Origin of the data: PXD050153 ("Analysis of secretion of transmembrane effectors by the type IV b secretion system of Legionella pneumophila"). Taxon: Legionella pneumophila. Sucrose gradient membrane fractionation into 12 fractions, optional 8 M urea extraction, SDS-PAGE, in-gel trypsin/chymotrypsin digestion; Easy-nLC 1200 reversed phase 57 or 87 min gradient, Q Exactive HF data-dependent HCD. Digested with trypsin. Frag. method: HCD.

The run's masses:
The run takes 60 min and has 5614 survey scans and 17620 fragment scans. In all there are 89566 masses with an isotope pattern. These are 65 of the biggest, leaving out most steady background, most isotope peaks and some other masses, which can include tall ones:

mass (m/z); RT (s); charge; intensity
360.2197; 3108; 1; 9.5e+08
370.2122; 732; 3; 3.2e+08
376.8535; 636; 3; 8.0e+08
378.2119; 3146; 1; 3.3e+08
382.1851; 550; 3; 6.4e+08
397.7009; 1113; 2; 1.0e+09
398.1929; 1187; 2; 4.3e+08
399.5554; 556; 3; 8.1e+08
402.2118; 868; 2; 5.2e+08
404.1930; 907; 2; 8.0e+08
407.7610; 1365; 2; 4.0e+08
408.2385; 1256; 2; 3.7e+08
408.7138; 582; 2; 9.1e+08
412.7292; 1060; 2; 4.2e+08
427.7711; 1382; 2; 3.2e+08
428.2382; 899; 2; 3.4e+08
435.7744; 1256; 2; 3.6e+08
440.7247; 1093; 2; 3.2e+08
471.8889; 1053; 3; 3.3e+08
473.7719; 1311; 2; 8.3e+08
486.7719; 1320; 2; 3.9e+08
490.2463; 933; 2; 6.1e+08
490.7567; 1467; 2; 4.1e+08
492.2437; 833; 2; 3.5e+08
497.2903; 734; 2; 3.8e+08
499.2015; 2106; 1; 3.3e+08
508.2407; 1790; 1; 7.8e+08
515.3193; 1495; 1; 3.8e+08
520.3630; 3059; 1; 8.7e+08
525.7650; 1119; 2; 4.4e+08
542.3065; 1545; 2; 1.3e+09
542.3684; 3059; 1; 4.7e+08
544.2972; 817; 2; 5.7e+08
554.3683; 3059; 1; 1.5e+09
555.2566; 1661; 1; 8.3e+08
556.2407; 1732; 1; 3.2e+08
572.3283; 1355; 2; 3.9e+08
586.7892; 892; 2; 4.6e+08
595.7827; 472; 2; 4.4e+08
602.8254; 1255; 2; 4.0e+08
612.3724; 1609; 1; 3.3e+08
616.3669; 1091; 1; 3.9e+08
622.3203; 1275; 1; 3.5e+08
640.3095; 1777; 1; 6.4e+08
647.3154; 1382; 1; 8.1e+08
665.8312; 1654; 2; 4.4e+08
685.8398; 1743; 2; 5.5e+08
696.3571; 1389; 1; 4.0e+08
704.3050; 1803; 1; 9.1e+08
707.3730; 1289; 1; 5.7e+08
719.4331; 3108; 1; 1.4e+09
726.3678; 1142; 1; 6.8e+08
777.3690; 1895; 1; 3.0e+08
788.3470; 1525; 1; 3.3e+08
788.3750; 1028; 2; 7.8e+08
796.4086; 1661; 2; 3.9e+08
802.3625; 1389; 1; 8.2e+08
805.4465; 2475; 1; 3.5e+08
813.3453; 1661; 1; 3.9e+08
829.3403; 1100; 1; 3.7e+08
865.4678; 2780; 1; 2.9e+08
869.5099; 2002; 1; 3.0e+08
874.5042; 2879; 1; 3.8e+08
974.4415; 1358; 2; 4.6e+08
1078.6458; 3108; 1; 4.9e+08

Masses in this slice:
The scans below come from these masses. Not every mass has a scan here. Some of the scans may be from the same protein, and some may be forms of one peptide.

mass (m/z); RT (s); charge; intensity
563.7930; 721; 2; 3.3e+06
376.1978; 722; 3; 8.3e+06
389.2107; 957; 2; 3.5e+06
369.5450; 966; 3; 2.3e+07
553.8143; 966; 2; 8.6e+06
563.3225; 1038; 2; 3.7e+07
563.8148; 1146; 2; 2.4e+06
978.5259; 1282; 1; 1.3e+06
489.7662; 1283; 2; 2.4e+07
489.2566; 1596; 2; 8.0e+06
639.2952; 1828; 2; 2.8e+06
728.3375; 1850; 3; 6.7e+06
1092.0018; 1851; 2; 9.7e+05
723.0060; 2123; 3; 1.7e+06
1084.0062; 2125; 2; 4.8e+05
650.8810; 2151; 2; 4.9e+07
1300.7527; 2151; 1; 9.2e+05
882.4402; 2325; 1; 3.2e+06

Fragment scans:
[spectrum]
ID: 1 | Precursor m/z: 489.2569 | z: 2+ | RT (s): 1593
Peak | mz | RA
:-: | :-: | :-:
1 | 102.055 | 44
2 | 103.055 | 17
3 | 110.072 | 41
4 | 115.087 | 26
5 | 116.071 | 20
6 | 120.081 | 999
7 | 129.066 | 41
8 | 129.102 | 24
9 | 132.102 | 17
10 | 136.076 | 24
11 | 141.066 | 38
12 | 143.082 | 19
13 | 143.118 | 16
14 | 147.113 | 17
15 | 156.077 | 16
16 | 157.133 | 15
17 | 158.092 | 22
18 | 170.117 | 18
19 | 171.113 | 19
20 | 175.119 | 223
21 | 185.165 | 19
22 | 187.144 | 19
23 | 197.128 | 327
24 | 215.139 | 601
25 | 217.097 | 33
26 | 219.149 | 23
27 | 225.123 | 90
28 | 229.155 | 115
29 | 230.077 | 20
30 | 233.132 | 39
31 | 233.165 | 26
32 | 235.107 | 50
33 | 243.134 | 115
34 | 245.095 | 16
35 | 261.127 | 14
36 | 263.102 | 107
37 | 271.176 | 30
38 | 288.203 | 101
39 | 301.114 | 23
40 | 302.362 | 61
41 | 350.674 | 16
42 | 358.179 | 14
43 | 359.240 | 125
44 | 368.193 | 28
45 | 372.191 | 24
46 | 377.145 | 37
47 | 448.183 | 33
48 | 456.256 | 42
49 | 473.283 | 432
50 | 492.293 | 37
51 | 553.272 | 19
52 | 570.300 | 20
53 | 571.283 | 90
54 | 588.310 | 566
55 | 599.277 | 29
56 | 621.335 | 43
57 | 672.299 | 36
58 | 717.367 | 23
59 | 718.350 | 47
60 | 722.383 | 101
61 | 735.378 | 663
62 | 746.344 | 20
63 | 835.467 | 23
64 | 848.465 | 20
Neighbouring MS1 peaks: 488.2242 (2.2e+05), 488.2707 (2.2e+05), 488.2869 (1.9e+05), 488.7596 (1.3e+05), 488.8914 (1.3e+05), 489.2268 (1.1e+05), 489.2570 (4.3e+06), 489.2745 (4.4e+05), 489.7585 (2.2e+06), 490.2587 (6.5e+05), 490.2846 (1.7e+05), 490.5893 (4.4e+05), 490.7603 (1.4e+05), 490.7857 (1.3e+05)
Best hit: ELFDNAIR (very high)
Fragment matches:
y1 175.119
y2 288.203
y3 359.240
y4 473.283
y5 588.310
y6 735.378
y6++ 368.193
y7 848.465
b2 243.134
y1-NH3 158.092
y2-NH3 271.176
y4-NH3 456.256
y5-H2O 570.300
y5-NH3 571.283
y6-H2O 717.367
y6-NH3 718.350
b2-H2O 225.123
b3-H2O 372.191
b6-H2O 672.299
a1 102.055
a2 215.139
DN internal 230.077
FD-CO internal 235.107
FD internal 263.102
DNA internal 301.114
FDN internal 377.145
FDNA internal 448.183
imm(F) 120.081

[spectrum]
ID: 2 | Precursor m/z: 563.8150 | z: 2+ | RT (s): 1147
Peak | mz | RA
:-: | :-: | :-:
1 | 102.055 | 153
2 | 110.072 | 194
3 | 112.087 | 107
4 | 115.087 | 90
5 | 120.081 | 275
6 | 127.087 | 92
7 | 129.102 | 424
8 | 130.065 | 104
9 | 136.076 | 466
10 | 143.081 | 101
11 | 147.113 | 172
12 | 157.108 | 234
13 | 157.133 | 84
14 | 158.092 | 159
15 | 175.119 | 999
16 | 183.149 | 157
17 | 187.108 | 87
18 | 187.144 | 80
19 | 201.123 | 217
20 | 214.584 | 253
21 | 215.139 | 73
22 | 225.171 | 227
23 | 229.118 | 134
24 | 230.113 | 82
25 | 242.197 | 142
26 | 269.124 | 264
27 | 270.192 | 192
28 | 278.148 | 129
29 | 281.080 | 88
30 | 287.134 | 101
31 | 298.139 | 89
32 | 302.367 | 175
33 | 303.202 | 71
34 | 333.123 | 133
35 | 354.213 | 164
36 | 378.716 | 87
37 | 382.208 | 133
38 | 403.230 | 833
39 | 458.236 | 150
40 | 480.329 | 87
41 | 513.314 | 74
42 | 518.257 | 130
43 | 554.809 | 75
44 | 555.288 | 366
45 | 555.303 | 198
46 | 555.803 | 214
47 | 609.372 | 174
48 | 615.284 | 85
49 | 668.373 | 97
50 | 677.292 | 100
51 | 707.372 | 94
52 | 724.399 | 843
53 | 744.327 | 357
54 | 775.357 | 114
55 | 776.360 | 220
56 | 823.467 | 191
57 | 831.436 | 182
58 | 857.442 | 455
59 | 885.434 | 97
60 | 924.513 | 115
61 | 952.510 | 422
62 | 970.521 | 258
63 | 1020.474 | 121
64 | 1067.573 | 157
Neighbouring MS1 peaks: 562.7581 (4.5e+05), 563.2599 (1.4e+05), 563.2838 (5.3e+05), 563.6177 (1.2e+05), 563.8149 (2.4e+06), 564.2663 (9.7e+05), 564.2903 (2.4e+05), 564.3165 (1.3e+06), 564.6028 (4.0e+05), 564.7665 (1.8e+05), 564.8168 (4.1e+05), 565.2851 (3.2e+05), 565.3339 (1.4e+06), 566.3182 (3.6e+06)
Best hit: RIPLEDVQ(deam)R (very high)
Fragment matches:
y1 175.119
y3 403.230
y4 518.257
y7 857.442
y8 970.521
b2 270.192
b4 480.329
b5 609.372
b6 724.399
b7 823.467
b8 952.510
y1-H2O 157.108
y1-NH3 158.092
y2-NH3 287.134
b6-NH3 707.372
a2 242.197
a8 924.513
p-H2O++ 554.809
p-NH3++ 555.303
VQ(deam)-CO internal 201.123
VQ(deam) internal 229.118
imm(E) 102.055
imm(R-NH3) 112.087
p-NH3++ isotope 555.803

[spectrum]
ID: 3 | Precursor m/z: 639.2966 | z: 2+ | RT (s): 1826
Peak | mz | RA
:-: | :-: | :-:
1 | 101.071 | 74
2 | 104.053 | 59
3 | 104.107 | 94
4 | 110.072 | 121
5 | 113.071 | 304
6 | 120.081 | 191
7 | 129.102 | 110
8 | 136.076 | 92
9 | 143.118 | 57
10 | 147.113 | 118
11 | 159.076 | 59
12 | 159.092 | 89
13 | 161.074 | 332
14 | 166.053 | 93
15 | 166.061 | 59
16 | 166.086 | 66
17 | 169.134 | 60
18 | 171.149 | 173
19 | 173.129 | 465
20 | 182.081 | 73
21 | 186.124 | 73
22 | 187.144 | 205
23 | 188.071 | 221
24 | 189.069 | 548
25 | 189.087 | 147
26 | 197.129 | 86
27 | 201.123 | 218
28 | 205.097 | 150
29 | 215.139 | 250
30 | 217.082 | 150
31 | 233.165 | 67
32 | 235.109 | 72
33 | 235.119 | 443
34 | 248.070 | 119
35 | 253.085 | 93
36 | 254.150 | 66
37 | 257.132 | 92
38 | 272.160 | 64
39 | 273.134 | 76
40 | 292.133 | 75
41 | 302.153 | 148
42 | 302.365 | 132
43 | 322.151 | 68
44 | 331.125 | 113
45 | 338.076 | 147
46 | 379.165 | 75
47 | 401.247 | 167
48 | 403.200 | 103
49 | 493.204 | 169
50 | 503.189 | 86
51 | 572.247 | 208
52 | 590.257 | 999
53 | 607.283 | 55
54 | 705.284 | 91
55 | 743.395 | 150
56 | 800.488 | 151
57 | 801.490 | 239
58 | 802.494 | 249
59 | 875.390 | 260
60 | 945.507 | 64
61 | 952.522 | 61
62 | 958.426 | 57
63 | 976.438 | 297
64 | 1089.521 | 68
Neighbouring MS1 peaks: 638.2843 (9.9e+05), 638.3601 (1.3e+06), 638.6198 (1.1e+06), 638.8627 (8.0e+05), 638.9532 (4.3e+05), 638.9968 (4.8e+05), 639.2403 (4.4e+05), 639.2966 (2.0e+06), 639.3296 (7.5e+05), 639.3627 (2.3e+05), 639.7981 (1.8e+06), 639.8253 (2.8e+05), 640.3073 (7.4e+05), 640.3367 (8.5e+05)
Best hit: GMLTGLDPHSSY (very high)
Fragment matches:
y1 182.081
y4 493.204
y5 590.257
y6 705.284
y8 875.390
y9 976.438
y10 1089.521
b2 189.069
b3 302.153
b4 403.200
y5-H2O 572.247
y9-H2O 958.426
a2 161.074
LTG-H2O internal 254.150
LTG internal 272.160
PHS internal 322.151
imm(M) 104.053
imm(H) 110.072
imm(Y) 136.076

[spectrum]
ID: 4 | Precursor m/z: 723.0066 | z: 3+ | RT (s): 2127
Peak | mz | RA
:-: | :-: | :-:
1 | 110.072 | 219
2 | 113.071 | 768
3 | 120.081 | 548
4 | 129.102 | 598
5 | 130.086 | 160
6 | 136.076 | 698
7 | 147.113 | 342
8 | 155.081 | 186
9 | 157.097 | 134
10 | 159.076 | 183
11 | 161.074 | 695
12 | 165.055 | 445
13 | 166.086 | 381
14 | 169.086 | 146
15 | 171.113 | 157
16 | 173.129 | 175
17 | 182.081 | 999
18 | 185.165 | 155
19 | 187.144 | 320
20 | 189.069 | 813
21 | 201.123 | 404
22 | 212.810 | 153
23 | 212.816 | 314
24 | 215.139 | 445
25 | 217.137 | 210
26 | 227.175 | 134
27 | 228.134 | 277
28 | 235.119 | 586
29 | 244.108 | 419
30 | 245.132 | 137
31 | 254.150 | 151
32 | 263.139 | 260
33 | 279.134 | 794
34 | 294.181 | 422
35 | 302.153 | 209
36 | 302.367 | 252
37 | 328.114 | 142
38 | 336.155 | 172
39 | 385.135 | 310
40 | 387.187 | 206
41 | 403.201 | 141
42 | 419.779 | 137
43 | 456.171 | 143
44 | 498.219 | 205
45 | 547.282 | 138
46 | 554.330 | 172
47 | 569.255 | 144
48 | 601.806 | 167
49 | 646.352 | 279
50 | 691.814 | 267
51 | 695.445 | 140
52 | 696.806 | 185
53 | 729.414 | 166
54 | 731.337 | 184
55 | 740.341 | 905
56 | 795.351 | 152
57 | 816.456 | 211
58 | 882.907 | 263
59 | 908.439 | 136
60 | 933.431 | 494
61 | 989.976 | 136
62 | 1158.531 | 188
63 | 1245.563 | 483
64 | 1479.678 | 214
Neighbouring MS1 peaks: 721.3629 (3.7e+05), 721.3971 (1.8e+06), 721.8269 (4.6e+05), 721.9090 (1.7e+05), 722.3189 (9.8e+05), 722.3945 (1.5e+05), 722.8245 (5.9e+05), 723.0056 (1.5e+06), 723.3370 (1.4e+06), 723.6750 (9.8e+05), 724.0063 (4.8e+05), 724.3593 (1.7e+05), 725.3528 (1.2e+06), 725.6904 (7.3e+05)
Relative to scan 3, this peptide measures about 889.42 Da heavier. The peaks in common include scan 3's b2, b3 and b4. Moved by the same mass: that scan's y5 to 1479.678 (y12 here).
Best hit: GMLTGLDPHSSYLNEEEFK (very high)
Fragment matches:
y1 147.113
y2 294.181
y6 795.351
y7 908.439
y9 1158.531
y10 1245.563
y11++ 691.814
y12 1479.678
y12++ 740.341
y15++ 882.907
y16++ 933.431
y17++ 989.976
b2 189.069
b3 302.153
b4 403.201
y1-H2O 129.102
y1-NH3 130.086
y12-H2O++ 731.337
a2 161.074
TGLD internal 387.187
imm(H) 110.072
imm(F) 120.081
imm(Y) 136.076

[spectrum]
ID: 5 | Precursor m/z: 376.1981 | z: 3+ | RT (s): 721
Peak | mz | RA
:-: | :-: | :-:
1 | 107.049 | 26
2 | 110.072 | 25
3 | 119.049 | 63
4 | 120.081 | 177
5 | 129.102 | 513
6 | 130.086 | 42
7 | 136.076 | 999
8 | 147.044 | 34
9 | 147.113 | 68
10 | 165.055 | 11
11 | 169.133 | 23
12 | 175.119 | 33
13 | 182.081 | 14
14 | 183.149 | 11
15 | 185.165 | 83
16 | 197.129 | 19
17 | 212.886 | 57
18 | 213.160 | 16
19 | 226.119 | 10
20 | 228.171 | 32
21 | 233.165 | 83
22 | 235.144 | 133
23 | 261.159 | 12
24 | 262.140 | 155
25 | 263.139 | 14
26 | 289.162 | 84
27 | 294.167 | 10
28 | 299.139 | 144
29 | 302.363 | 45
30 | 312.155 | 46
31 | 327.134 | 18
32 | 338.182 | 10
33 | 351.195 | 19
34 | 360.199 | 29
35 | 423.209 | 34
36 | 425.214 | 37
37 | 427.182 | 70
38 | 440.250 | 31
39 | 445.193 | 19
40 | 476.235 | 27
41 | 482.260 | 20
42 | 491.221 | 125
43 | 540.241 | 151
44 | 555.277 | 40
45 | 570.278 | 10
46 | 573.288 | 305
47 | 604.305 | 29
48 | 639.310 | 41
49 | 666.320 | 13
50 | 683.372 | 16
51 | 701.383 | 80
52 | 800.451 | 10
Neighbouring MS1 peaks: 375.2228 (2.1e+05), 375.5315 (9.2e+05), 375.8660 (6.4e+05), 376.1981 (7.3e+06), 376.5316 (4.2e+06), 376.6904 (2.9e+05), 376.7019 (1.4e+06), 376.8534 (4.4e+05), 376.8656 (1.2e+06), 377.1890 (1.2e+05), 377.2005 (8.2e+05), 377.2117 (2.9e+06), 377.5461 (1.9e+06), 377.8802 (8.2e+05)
Best hit: YYVKPVDDK (very high)
Fragment matches:
y1 147.113
y2 262.140
y4 476.235
y5 573.288
y6 701.383
y6++ 351.195
y7 800.451
y8++ 482.260
b2 327.134
y1-H2O 129.102
y1-NH3 130.086
y5-H2O 555.277
y6-H2O 683.372
a2 299.139
PV-CO internal 169.133
PV internal 197.129
VK internal 228.171
YV-CO internal 235.144
YV internal 263.139
PVD internal 312.155
PVDD internal 427.182
KPVD internal 440.250
imm(Y) 136.076

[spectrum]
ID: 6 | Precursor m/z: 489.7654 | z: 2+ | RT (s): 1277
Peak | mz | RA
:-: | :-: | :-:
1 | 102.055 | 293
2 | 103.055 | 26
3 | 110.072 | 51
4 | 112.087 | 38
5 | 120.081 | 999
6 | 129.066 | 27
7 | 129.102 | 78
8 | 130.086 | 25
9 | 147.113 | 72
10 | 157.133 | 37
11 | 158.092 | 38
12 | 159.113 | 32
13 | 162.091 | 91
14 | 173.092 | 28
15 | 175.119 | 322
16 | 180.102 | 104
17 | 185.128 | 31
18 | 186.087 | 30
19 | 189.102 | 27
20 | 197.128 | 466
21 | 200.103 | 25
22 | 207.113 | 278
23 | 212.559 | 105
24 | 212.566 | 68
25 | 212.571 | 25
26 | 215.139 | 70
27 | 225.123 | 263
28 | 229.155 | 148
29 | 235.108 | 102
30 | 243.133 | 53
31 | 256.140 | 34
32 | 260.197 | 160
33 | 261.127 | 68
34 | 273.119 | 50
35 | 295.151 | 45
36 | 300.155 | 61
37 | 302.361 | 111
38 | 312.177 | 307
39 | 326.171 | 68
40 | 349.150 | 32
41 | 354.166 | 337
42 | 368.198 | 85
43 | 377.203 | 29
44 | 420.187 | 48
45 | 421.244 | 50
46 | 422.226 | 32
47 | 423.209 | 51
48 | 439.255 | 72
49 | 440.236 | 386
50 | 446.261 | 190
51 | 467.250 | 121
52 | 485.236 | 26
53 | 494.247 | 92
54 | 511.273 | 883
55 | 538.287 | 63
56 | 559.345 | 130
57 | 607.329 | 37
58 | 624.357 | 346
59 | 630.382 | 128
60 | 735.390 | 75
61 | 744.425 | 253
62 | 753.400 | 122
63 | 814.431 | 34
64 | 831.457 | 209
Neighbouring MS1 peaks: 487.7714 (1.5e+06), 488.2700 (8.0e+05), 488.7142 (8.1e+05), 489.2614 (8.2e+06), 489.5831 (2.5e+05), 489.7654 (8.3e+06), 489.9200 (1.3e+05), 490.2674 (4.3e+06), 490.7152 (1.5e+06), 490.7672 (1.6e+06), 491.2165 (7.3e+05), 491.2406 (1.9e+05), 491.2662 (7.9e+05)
Best hit: FSNAIGEIK (very high)
Fragment matches:
y1 147.113
y2 260.197
y4 446.261
y5 559.345
y6 630.382
y7 744.425
y8 831.457
b2 235.108
b3 349.150
b4 420.187
y1-H2O 129.102
y1-NH3 130.086
y8-NH3 814.431
a2 207.113
SNA internal 273.119
IGE internal 300.155
imm(E) 102.055
imm(F) 120.081

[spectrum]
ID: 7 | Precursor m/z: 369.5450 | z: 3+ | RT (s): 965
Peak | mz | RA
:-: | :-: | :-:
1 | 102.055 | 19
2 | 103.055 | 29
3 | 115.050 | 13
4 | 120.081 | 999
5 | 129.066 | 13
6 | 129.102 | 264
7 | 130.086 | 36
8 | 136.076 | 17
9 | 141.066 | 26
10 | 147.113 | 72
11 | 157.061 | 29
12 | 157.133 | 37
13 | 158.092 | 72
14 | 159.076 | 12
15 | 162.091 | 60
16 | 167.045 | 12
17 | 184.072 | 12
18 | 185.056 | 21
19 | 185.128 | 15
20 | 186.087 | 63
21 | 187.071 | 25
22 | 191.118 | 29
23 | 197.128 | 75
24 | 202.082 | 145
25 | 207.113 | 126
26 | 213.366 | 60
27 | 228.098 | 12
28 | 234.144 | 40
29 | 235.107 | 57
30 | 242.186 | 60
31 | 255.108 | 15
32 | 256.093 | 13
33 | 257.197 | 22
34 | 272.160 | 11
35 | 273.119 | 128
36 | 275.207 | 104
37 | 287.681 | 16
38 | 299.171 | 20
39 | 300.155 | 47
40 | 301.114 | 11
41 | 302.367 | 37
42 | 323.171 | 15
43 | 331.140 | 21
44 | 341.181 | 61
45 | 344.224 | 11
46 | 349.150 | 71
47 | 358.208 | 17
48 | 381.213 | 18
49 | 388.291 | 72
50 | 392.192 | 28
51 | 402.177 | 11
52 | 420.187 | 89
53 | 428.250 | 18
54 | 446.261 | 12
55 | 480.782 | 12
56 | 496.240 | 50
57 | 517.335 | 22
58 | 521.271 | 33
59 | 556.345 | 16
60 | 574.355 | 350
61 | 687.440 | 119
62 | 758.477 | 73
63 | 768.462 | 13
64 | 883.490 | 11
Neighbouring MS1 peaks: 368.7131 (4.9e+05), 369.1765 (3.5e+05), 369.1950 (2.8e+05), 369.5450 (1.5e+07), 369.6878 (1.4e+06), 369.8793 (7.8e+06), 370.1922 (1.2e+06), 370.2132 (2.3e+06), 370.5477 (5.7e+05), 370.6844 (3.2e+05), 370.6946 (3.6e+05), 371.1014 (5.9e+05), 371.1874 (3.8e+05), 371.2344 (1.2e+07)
Against scan 6, the neutral mass is about 128.10 Da heavier. The peaks in common include scan 6's b2, b3, b4 and y1. Moved by the same mass: scan 6's y2 to 388.291 (y3 here), y4 to 574.355 (y5 here), y5 to 687.440 (y6 here), y6 to 758.477 (y7 here).
Best hit: FSNAIGEIKK (very high)
Fragment matches:
y1 147.113
y2 275.207
y3 388.291
y4 517.335
y5 574.355
y5++ 287.681
y6 687.440
y6++ 344.224
y7 758.477
b2 235.107
b3 349.150
b4 420.187
y1-H2O 129.102
y1-NH3 130.086
y2-H2O 257.197
y5-H2O 556.345
y8-NH3++ 428.250
b3-H2O 331.140
b4-H2O 402.177
a2 207.113
a4 392.192
AI-CO internal 157.133
NA-CO internal 158.092
GE-CO internal 159.076
SN-H2O internal 184.072
AI internal 185.128
NA internal 186.087
GE internal 187.071
SN internal 202.082
IK internal 242.186
SNA-H2O internal 255.108
SNA internal 273.119
NAI internal 299.171
IGE internal 300.155
imm(E) 102.055
imm(F) 120.081

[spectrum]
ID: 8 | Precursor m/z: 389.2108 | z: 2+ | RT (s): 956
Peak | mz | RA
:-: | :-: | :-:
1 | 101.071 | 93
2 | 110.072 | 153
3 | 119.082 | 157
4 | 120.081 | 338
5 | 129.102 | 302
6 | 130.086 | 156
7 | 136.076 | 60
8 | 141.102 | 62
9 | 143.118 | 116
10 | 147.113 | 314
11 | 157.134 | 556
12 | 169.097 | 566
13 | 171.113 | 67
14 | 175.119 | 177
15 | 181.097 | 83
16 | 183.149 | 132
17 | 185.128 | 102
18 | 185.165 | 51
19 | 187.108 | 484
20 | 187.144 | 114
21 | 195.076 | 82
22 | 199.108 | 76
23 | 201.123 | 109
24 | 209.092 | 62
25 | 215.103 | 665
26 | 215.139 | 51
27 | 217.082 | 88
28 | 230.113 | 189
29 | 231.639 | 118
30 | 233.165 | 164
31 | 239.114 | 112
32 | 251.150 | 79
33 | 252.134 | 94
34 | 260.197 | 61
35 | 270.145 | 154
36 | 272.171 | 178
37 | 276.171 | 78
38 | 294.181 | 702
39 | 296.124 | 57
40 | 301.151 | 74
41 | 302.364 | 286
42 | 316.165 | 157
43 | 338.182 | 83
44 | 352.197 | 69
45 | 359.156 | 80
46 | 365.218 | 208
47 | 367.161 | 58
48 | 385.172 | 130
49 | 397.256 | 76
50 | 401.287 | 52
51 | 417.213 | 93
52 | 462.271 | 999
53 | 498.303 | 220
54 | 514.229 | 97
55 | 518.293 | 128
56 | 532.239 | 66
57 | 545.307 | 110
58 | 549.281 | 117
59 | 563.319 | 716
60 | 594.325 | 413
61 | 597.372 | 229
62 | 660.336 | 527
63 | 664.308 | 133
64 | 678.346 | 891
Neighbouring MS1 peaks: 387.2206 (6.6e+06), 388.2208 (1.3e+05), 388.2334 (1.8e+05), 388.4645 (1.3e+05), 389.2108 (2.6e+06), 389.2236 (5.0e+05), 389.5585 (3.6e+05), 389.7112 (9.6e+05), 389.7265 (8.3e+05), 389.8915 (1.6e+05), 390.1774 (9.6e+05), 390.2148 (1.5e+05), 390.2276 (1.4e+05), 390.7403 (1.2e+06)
Best hit: VDTPAFK (very high)
Fragment matches:
y1 147.113
y2 294.181
y3 365.218
y4 462.271
y4++ 231.639
y5 563.319
y6 678.346
b2 215.103
y1-H2O 129.102
y1-NH3 130.086
y2-H2O 276.171
y5-H2O 545.307
y6-H2O 660.336
a2 187.108
PA-CO internal 141.102
PA internal 169.097
TP-CO internal 171.113
TP-H2O internal 181.097
TP internal 199.108
DT internal 217.082
TPA-H2O internal 252.134
TPA internal 270.145
PAF internal 316.165
DTPA internal 385.172
TPAF internal 417.213
imm(F) 120.081

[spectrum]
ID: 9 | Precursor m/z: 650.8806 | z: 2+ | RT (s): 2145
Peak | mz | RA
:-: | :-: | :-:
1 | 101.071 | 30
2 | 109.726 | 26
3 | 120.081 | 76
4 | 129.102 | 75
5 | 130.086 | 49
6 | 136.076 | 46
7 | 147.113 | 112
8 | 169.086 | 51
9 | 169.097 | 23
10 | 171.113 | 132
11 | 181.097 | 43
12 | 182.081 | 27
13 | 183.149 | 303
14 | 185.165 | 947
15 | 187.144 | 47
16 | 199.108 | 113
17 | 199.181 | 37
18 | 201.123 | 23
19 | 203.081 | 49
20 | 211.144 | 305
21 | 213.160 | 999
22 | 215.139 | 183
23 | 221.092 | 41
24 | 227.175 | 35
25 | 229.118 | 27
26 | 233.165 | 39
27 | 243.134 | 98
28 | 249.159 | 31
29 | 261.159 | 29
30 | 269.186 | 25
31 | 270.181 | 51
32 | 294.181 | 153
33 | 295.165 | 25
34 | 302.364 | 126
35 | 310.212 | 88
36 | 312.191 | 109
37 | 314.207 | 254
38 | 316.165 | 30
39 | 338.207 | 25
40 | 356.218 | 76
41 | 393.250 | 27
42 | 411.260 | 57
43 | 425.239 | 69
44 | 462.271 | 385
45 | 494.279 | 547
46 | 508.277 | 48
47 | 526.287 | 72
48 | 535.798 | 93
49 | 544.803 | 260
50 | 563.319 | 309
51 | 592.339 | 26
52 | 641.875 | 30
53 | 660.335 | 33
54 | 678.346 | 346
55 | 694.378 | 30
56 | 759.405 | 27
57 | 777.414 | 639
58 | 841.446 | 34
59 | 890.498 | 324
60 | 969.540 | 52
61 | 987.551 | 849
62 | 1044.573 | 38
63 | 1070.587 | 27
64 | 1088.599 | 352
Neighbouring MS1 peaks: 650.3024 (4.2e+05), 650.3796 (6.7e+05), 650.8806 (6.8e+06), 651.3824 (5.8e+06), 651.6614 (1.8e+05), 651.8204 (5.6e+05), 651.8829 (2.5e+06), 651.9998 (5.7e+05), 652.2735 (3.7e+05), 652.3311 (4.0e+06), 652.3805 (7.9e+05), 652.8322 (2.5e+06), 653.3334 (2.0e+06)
Relative to scan 8, this peptide measures about 523.34 Da heavier. The peaks in common include that scan's y1, y2, y4, y5 and y6.
Best hit: VITPLVDTPAFK (very high)
Fragment matches:
y1 147.113
y2 294.181
y4 462.271
y5 563.319
y6 678.346
y7 777.414
y8 890.498
y9 987.551
y9++ 494.279
y10 1088.599
y10++ 544.803
b2 213.160
b3 314.207
b4 411.260
y1-H2O 129.102
y1-NH3 130.086
y6-H2O 660.335
y7-H2O 759.405
y9-H2O 969.540
y10-H2O 1070.587
y10-H2O++ 535.798
y11-H2O++ 592.339
b4-H2O 393.250
a2 185.165
p-H2O++ 641.875
PA internal 169.097
TP-CO internal 171.113
TP-H2O internal 181.097
PL-CO internal 183.149
IT-CO internal 187.144
TP internal 199.108
PL internal 211.144
IT internal 215.139
PLV internal 310.212
ITP internal 312.191
PAF internal 316.165
PLVD internal 425.239
PLVDT internal 526.287
imm(F) 120.081

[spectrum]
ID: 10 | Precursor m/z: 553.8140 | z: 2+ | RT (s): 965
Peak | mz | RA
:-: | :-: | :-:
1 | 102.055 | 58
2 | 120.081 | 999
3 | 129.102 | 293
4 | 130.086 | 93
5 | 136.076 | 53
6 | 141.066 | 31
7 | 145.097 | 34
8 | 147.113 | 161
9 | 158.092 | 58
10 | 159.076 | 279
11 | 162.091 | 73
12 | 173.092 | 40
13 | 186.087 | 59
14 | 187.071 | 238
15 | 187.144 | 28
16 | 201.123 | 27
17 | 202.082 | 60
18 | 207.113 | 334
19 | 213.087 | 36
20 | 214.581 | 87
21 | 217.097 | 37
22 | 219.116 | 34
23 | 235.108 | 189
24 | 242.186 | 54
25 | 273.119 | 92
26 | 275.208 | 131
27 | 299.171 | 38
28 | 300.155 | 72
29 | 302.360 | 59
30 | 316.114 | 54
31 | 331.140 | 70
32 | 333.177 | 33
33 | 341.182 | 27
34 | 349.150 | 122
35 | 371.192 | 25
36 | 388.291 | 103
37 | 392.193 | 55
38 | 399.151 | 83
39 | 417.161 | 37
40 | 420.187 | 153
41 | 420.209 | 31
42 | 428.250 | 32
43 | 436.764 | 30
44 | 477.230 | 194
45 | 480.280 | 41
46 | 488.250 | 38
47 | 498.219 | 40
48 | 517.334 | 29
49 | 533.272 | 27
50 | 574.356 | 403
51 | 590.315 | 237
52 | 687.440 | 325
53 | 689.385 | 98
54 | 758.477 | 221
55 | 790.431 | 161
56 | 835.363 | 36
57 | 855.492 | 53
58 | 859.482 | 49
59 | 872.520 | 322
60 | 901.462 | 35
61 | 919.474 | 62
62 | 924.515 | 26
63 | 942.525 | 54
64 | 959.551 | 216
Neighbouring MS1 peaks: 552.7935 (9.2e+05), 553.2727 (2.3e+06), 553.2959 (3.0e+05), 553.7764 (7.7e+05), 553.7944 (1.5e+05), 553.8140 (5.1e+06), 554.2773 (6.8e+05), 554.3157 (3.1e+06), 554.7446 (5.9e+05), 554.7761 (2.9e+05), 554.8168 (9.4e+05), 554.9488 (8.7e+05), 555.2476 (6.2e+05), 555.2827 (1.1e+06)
Same neutral mass as scan 7, in a different charge state and at about the same time. Recurring here: that scan's b4, y1, y2, y3, y4, y5, y6 and y7.
Best hit: FSNAIGEIKK (very high)
Fragment matches:
y1 147.113
y2 275.208
y3 388.291
y4 517.334
y5 574.356
y6 687.440
y7 758.477
y8 872.520
y8++ 436.764
y9 959.551
y9++ 480.280
b2 235.108
b3 349.150
b4 420.187
b5 533.272
y1-H2O 129.102
y1-NH3 130.086
y8-NH3 855.492
y8-NH3++ 428.250
y9-NH3 942.525
b2-H2O 217.097
b3-H2O 331.140
a2 207.113
a4 392.193
NA-CO internal 158.092
GE-CO internal 159.076
NA internal 186.087
GE internal 187.071
SN internal 202.082
IK internal 242.186
SNA internal 273.119
NAI internal 299.171
IGE internal 300.155
AIGE internal 371.192
imm(E) 102.055
imm(F) 120.081

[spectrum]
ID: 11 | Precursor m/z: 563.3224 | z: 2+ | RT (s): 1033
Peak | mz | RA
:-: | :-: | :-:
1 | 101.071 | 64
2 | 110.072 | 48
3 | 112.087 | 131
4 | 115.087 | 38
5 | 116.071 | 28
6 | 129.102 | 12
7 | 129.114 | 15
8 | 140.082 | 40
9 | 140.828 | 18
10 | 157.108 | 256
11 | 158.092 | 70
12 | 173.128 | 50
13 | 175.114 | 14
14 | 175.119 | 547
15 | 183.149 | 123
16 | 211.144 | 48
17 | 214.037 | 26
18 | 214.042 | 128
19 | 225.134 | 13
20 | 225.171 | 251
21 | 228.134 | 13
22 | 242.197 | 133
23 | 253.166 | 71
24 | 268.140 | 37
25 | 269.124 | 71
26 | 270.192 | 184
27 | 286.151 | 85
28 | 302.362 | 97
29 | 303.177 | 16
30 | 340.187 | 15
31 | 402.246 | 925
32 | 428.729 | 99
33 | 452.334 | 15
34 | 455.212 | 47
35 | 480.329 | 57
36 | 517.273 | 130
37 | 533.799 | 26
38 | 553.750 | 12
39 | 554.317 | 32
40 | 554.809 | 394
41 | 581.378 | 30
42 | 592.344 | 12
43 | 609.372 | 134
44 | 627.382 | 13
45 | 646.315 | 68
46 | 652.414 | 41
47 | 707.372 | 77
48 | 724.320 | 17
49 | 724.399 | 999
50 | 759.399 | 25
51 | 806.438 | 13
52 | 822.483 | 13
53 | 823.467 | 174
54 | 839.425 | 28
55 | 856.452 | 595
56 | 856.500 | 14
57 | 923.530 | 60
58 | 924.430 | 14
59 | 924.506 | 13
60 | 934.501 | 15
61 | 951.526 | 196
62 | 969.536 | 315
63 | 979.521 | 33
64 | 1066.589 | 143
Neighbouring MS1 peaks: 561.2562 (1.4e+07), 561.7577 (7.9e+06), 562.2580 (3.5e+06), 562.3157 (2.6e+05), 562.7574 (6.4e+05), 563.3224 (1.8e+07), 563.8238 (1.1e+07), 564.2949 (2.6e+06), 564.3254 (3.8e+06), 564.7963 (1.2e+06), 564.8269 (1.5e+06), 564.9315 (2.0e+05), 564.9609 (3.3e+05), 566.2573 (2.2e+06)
Relative to scan 2, this peptide measures about 0.99 Da lighter. Shared peaks include scan 2's b2, b4, b5, b6, b7 and y1. Shifted by that mass: that scan's b8 to 951.526, y3 to 402.246, y4 to 517.273, y7 to 856.452, y8 to 969.536.
Best hit: RIPLEDVQR (very high)
Fragment matches:
y1 175.119
y2 303.177
y3 402.246
y4 517.273
y5 646.315
y6 759.399
y7 856.452
y7++ 428.729
y8 969.536
b2 270.192
b4 480.329
b5 609.372
b6 724.399
b7 823.467
b8 951.526
y1-H2O 157.108
y1-NH3 158.092
y2-NH3 286.151
y7-NH3 839.425
b2-NH3 253.166
b5-NH3 592.344
b6-NH3 707.372
b7-NH3 806.438
b8-NH3 934.501
a1 129.114
a2 242.197
a4 452.334
a5 581.378
a8 923.530
p-H2O++ 554.317
p-NH3++ 554.809
IP-CO internal 183.149
IP internal 211.144
VQ internal 228.134
PLE internal 340.187
PLED internal 455.212
imm(Q) 101.071
imm(R-NH3) 112.087

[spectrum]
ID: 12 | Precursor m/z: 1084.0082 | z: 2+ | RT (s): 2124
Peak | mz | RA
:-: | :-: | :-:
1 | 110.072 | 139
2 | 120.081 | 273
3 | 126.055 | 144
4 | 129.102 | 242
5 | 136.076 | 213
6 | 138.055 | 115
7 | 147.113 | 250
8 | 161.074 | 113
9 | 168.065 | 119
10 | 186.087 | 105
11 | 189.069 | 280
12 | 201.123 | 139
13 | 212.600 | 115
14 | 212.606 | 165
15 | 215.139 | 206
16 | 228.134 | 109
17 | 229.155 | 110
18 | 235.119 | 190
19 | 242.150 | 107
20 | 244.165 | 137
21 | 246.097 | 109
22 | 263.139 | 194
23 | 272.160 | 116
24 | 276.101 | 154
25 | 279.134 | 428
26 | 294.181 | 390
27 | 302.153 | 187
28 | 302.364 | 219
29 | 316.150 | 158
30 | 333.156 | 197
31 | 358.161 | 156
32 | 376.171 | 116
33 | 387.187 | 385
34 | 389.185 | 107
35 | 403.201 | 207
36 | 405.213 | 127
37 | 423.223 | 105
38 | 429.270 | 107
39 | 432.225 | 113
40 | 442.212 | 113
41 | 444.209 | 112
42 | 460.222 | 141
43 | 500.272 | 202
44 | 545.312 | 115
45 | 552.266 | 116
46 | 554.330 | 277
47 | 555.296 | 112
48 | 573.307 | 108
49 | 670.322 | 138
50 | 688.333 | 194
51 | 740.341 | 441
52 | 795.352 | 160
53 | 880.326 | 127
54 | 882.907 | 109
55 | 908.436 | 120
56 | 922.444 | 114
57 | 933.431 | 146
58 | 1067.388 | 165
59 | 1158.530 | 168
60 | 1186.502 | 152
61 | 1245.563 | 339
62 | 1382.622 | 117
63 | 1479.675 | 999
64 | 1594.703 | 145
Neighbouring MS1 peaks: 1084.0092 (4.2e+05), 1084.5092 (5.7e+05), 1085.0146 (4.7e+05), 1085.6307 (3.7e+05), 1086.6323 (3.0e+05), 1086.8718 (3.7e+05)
The same neutral mass as scan 4, at another charge and at about the same time. Shared peaks include that scan's y6, y7, y9, y10, y12, y12++, y15++ and y16++.
Best hit: GMLTGLDPHSSYLNEEEFK (very high)
Fragment matches:
y1 147.113
y2 294.181
y3 423.223
y4 552.266
y6 795.352
y7 908.436
y9 1158.530
y10 1245.563
y11 1382.622
y12 1479.675
y12++ 740.341
y13 1594.703
y15++ 882.907
y16++ 933.431
b2 189.069
b3 302.153
b4 403.201
b5 460.222
b6 573.307
b7 688.333
b9 922.444
y1-H2O 129.102
y3-H2O 405.213
b5-H2O 442.212
b6-H2O 555.296
b7-H2O 670.322
a2 161.074
a5 432.225
a6 545.312
LT internal 215.139
LN internal 228.134
PH internal 235.119
LTG internal 272.160
TGLD internal 387.187
imm(H) 110.072
imm(F) 120.081
imm(Y) 136.076

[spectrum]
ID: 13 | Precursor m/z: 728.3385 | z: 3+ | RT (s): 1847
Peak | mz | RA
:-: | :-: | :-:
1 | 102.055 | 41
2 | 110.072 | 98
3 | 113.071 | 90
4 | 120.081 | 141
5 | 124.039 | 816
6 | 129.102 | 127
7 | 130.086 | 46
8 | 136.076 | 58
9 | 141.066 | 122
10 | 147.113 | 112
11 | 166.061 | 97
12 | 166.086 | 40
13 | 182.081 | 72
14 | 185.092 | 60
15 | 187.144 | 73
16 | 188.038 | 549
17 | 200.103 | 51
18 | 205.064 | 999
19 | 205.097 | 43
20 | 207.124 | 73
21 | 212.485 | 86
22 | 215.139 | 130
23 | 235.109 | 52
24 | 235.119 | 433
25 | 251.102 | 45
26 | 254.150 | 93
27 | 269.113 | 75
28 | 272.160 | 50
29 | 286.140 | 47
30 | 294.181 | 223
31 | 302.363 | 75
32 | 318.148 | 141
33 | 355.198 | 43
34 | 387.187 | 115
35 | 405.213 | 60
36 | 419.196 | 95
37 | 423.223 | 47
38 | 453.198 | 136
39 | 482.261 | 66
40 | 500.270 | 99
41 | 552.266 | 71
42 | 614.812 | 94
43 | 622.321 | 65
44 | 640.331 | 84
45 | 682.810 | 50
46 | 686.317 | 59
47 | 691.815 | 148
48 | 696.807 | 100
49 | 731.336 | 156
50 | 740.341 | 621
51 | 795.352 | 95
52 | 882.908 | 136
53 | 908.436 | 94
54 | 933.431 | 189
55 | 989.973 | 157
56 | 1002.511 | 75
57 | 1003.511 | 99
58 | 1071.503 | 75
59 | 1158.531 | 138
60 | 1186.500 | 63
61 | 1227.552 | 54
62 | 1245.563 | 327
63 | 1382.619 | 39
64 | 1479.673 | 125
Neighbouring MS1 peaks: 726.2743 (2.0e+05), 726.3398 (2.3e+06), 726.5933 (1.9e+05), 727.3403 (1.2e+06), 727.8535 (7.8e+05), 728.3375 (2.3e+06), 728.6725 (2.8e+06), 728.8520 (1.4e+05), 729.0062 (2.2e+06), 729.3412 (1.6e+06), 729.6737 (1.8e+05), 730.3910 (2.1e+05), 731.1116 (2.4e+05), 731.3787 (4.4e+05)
Against scan 12, the neutral mass is about 15.99 Da heavier. Recurring here: scan 12's y7, y9, y10, y11, y12, y12++, y15++ and y16++. Moved by the same mass: that scan's b2 to 205.064, b3 to 318.148, b4 to 419.196.
Best hit: GM(ox)LTGLDPHSSYLNEEEFK (very high)
Fragment matches:
y1 147.113
y2 294.181
y3 423.223
y4 552.266
y6 795.352
y7 908.436
y8 1071.503
y9 1158.531
y10 1245.563
y11 1382.619
y11++ 691.815
y12 1479.673
y12++ 740.341
y15++ 882.908
y16++ 933.431
y17++ 989.973
b2 205.064
b3 318.148
b4 419.196
y1-H2O 129.102
y1-NH3 130.086
y3-H2O 405.213
y10-H2O 1227.552
y11-H2O++ 682.810
y12-H2O++ 731.336
b2-CH4SO 141.066
b3-CH4SO 254.150
b4-CH4SO 355.198
b7-CH4SO 640.331
b7-H2O 686.317
LT-CO internal 187.144
PH-CO internal 207.124
LT internal 215.139
PH internal 235.119
SY internal 251.102
LTG internal 272.160
GLD internal 286.140
TGLD internal 387.187
imm(E) 102.055
imm(H) 110.072
imm(F) 120.081
imm(Y) 136.076

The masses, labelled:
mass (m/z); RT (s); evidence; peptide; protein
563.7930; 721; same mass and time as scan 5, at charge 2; YYVKPVDDK; S41 family peptidase (A0A130SFW9)
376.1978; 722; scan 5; YYVKPVDDK; S41 family peptidase (A0A130SFW9)
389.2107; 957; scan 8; VDTPAFK; S41 family peptidase (A0A130SFW9)
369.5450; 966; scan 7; FSNAIGEIKK; S41 family peptidase (A0A130SFW9)
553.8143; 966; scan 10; FSNAIGEIKK; S41 family peptidase (A0A130SFW9)
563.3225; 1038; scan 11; RIPLEDVQR; S41 family peptidase (A0A130SFW9)
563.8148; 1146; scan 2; RIPLEDVQ(deam)R; S41 family peptidase (A0A130SFW9)
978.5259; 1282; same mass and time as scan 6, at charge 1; FSNAIGEIK; S41 family peptidase (A0A130SFW9)
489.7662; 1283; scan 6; FSNAIGEIK; S41 family peptidase (A0A130SFW9)
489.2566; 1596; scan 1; ELFDNAIR; S41 family peptidase (A0A130SFW9)
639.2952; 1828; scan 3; GMLTGLDPHSSY; S41 family peptidase (A0A130SFW9)
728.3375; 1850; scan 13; GM(ox)LTGLDPHSSYLNEEEFK; S41 family peptidase (A0A130SFW9)
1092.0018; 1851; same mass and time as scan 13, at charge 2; GM(ox)LTGLDPHSSYLNEEEFK; S41 family peptidase (A0A130SFW9)
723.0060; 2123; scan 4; GMLTGLDPHSSYLNEEEFK; S41 family peptidase (A0A130SFW9)
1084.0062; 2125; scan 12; GMLTGLDPHSSYLNEEEFK; S41 family peptidase (A0A130SFW9)
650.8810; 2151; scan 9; VITPLVDTPAFK; S41 family peptidase (A0A130SFW9)
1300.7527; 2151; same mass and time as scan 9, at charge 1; VITPLVDTPAFK; S41 family peptidase (A0A130SFW9)
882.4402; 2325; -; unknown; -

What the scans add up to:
- Scans 1, 2, 3, 4, 5, 6, 7, 8, 9, 10, 11, 12 and 13: 9 peptides of S41 family peptidase (JBJ86_08450, A0A130SFW9). These scans cover residues 40-94 and 120-131 of its 445 residues.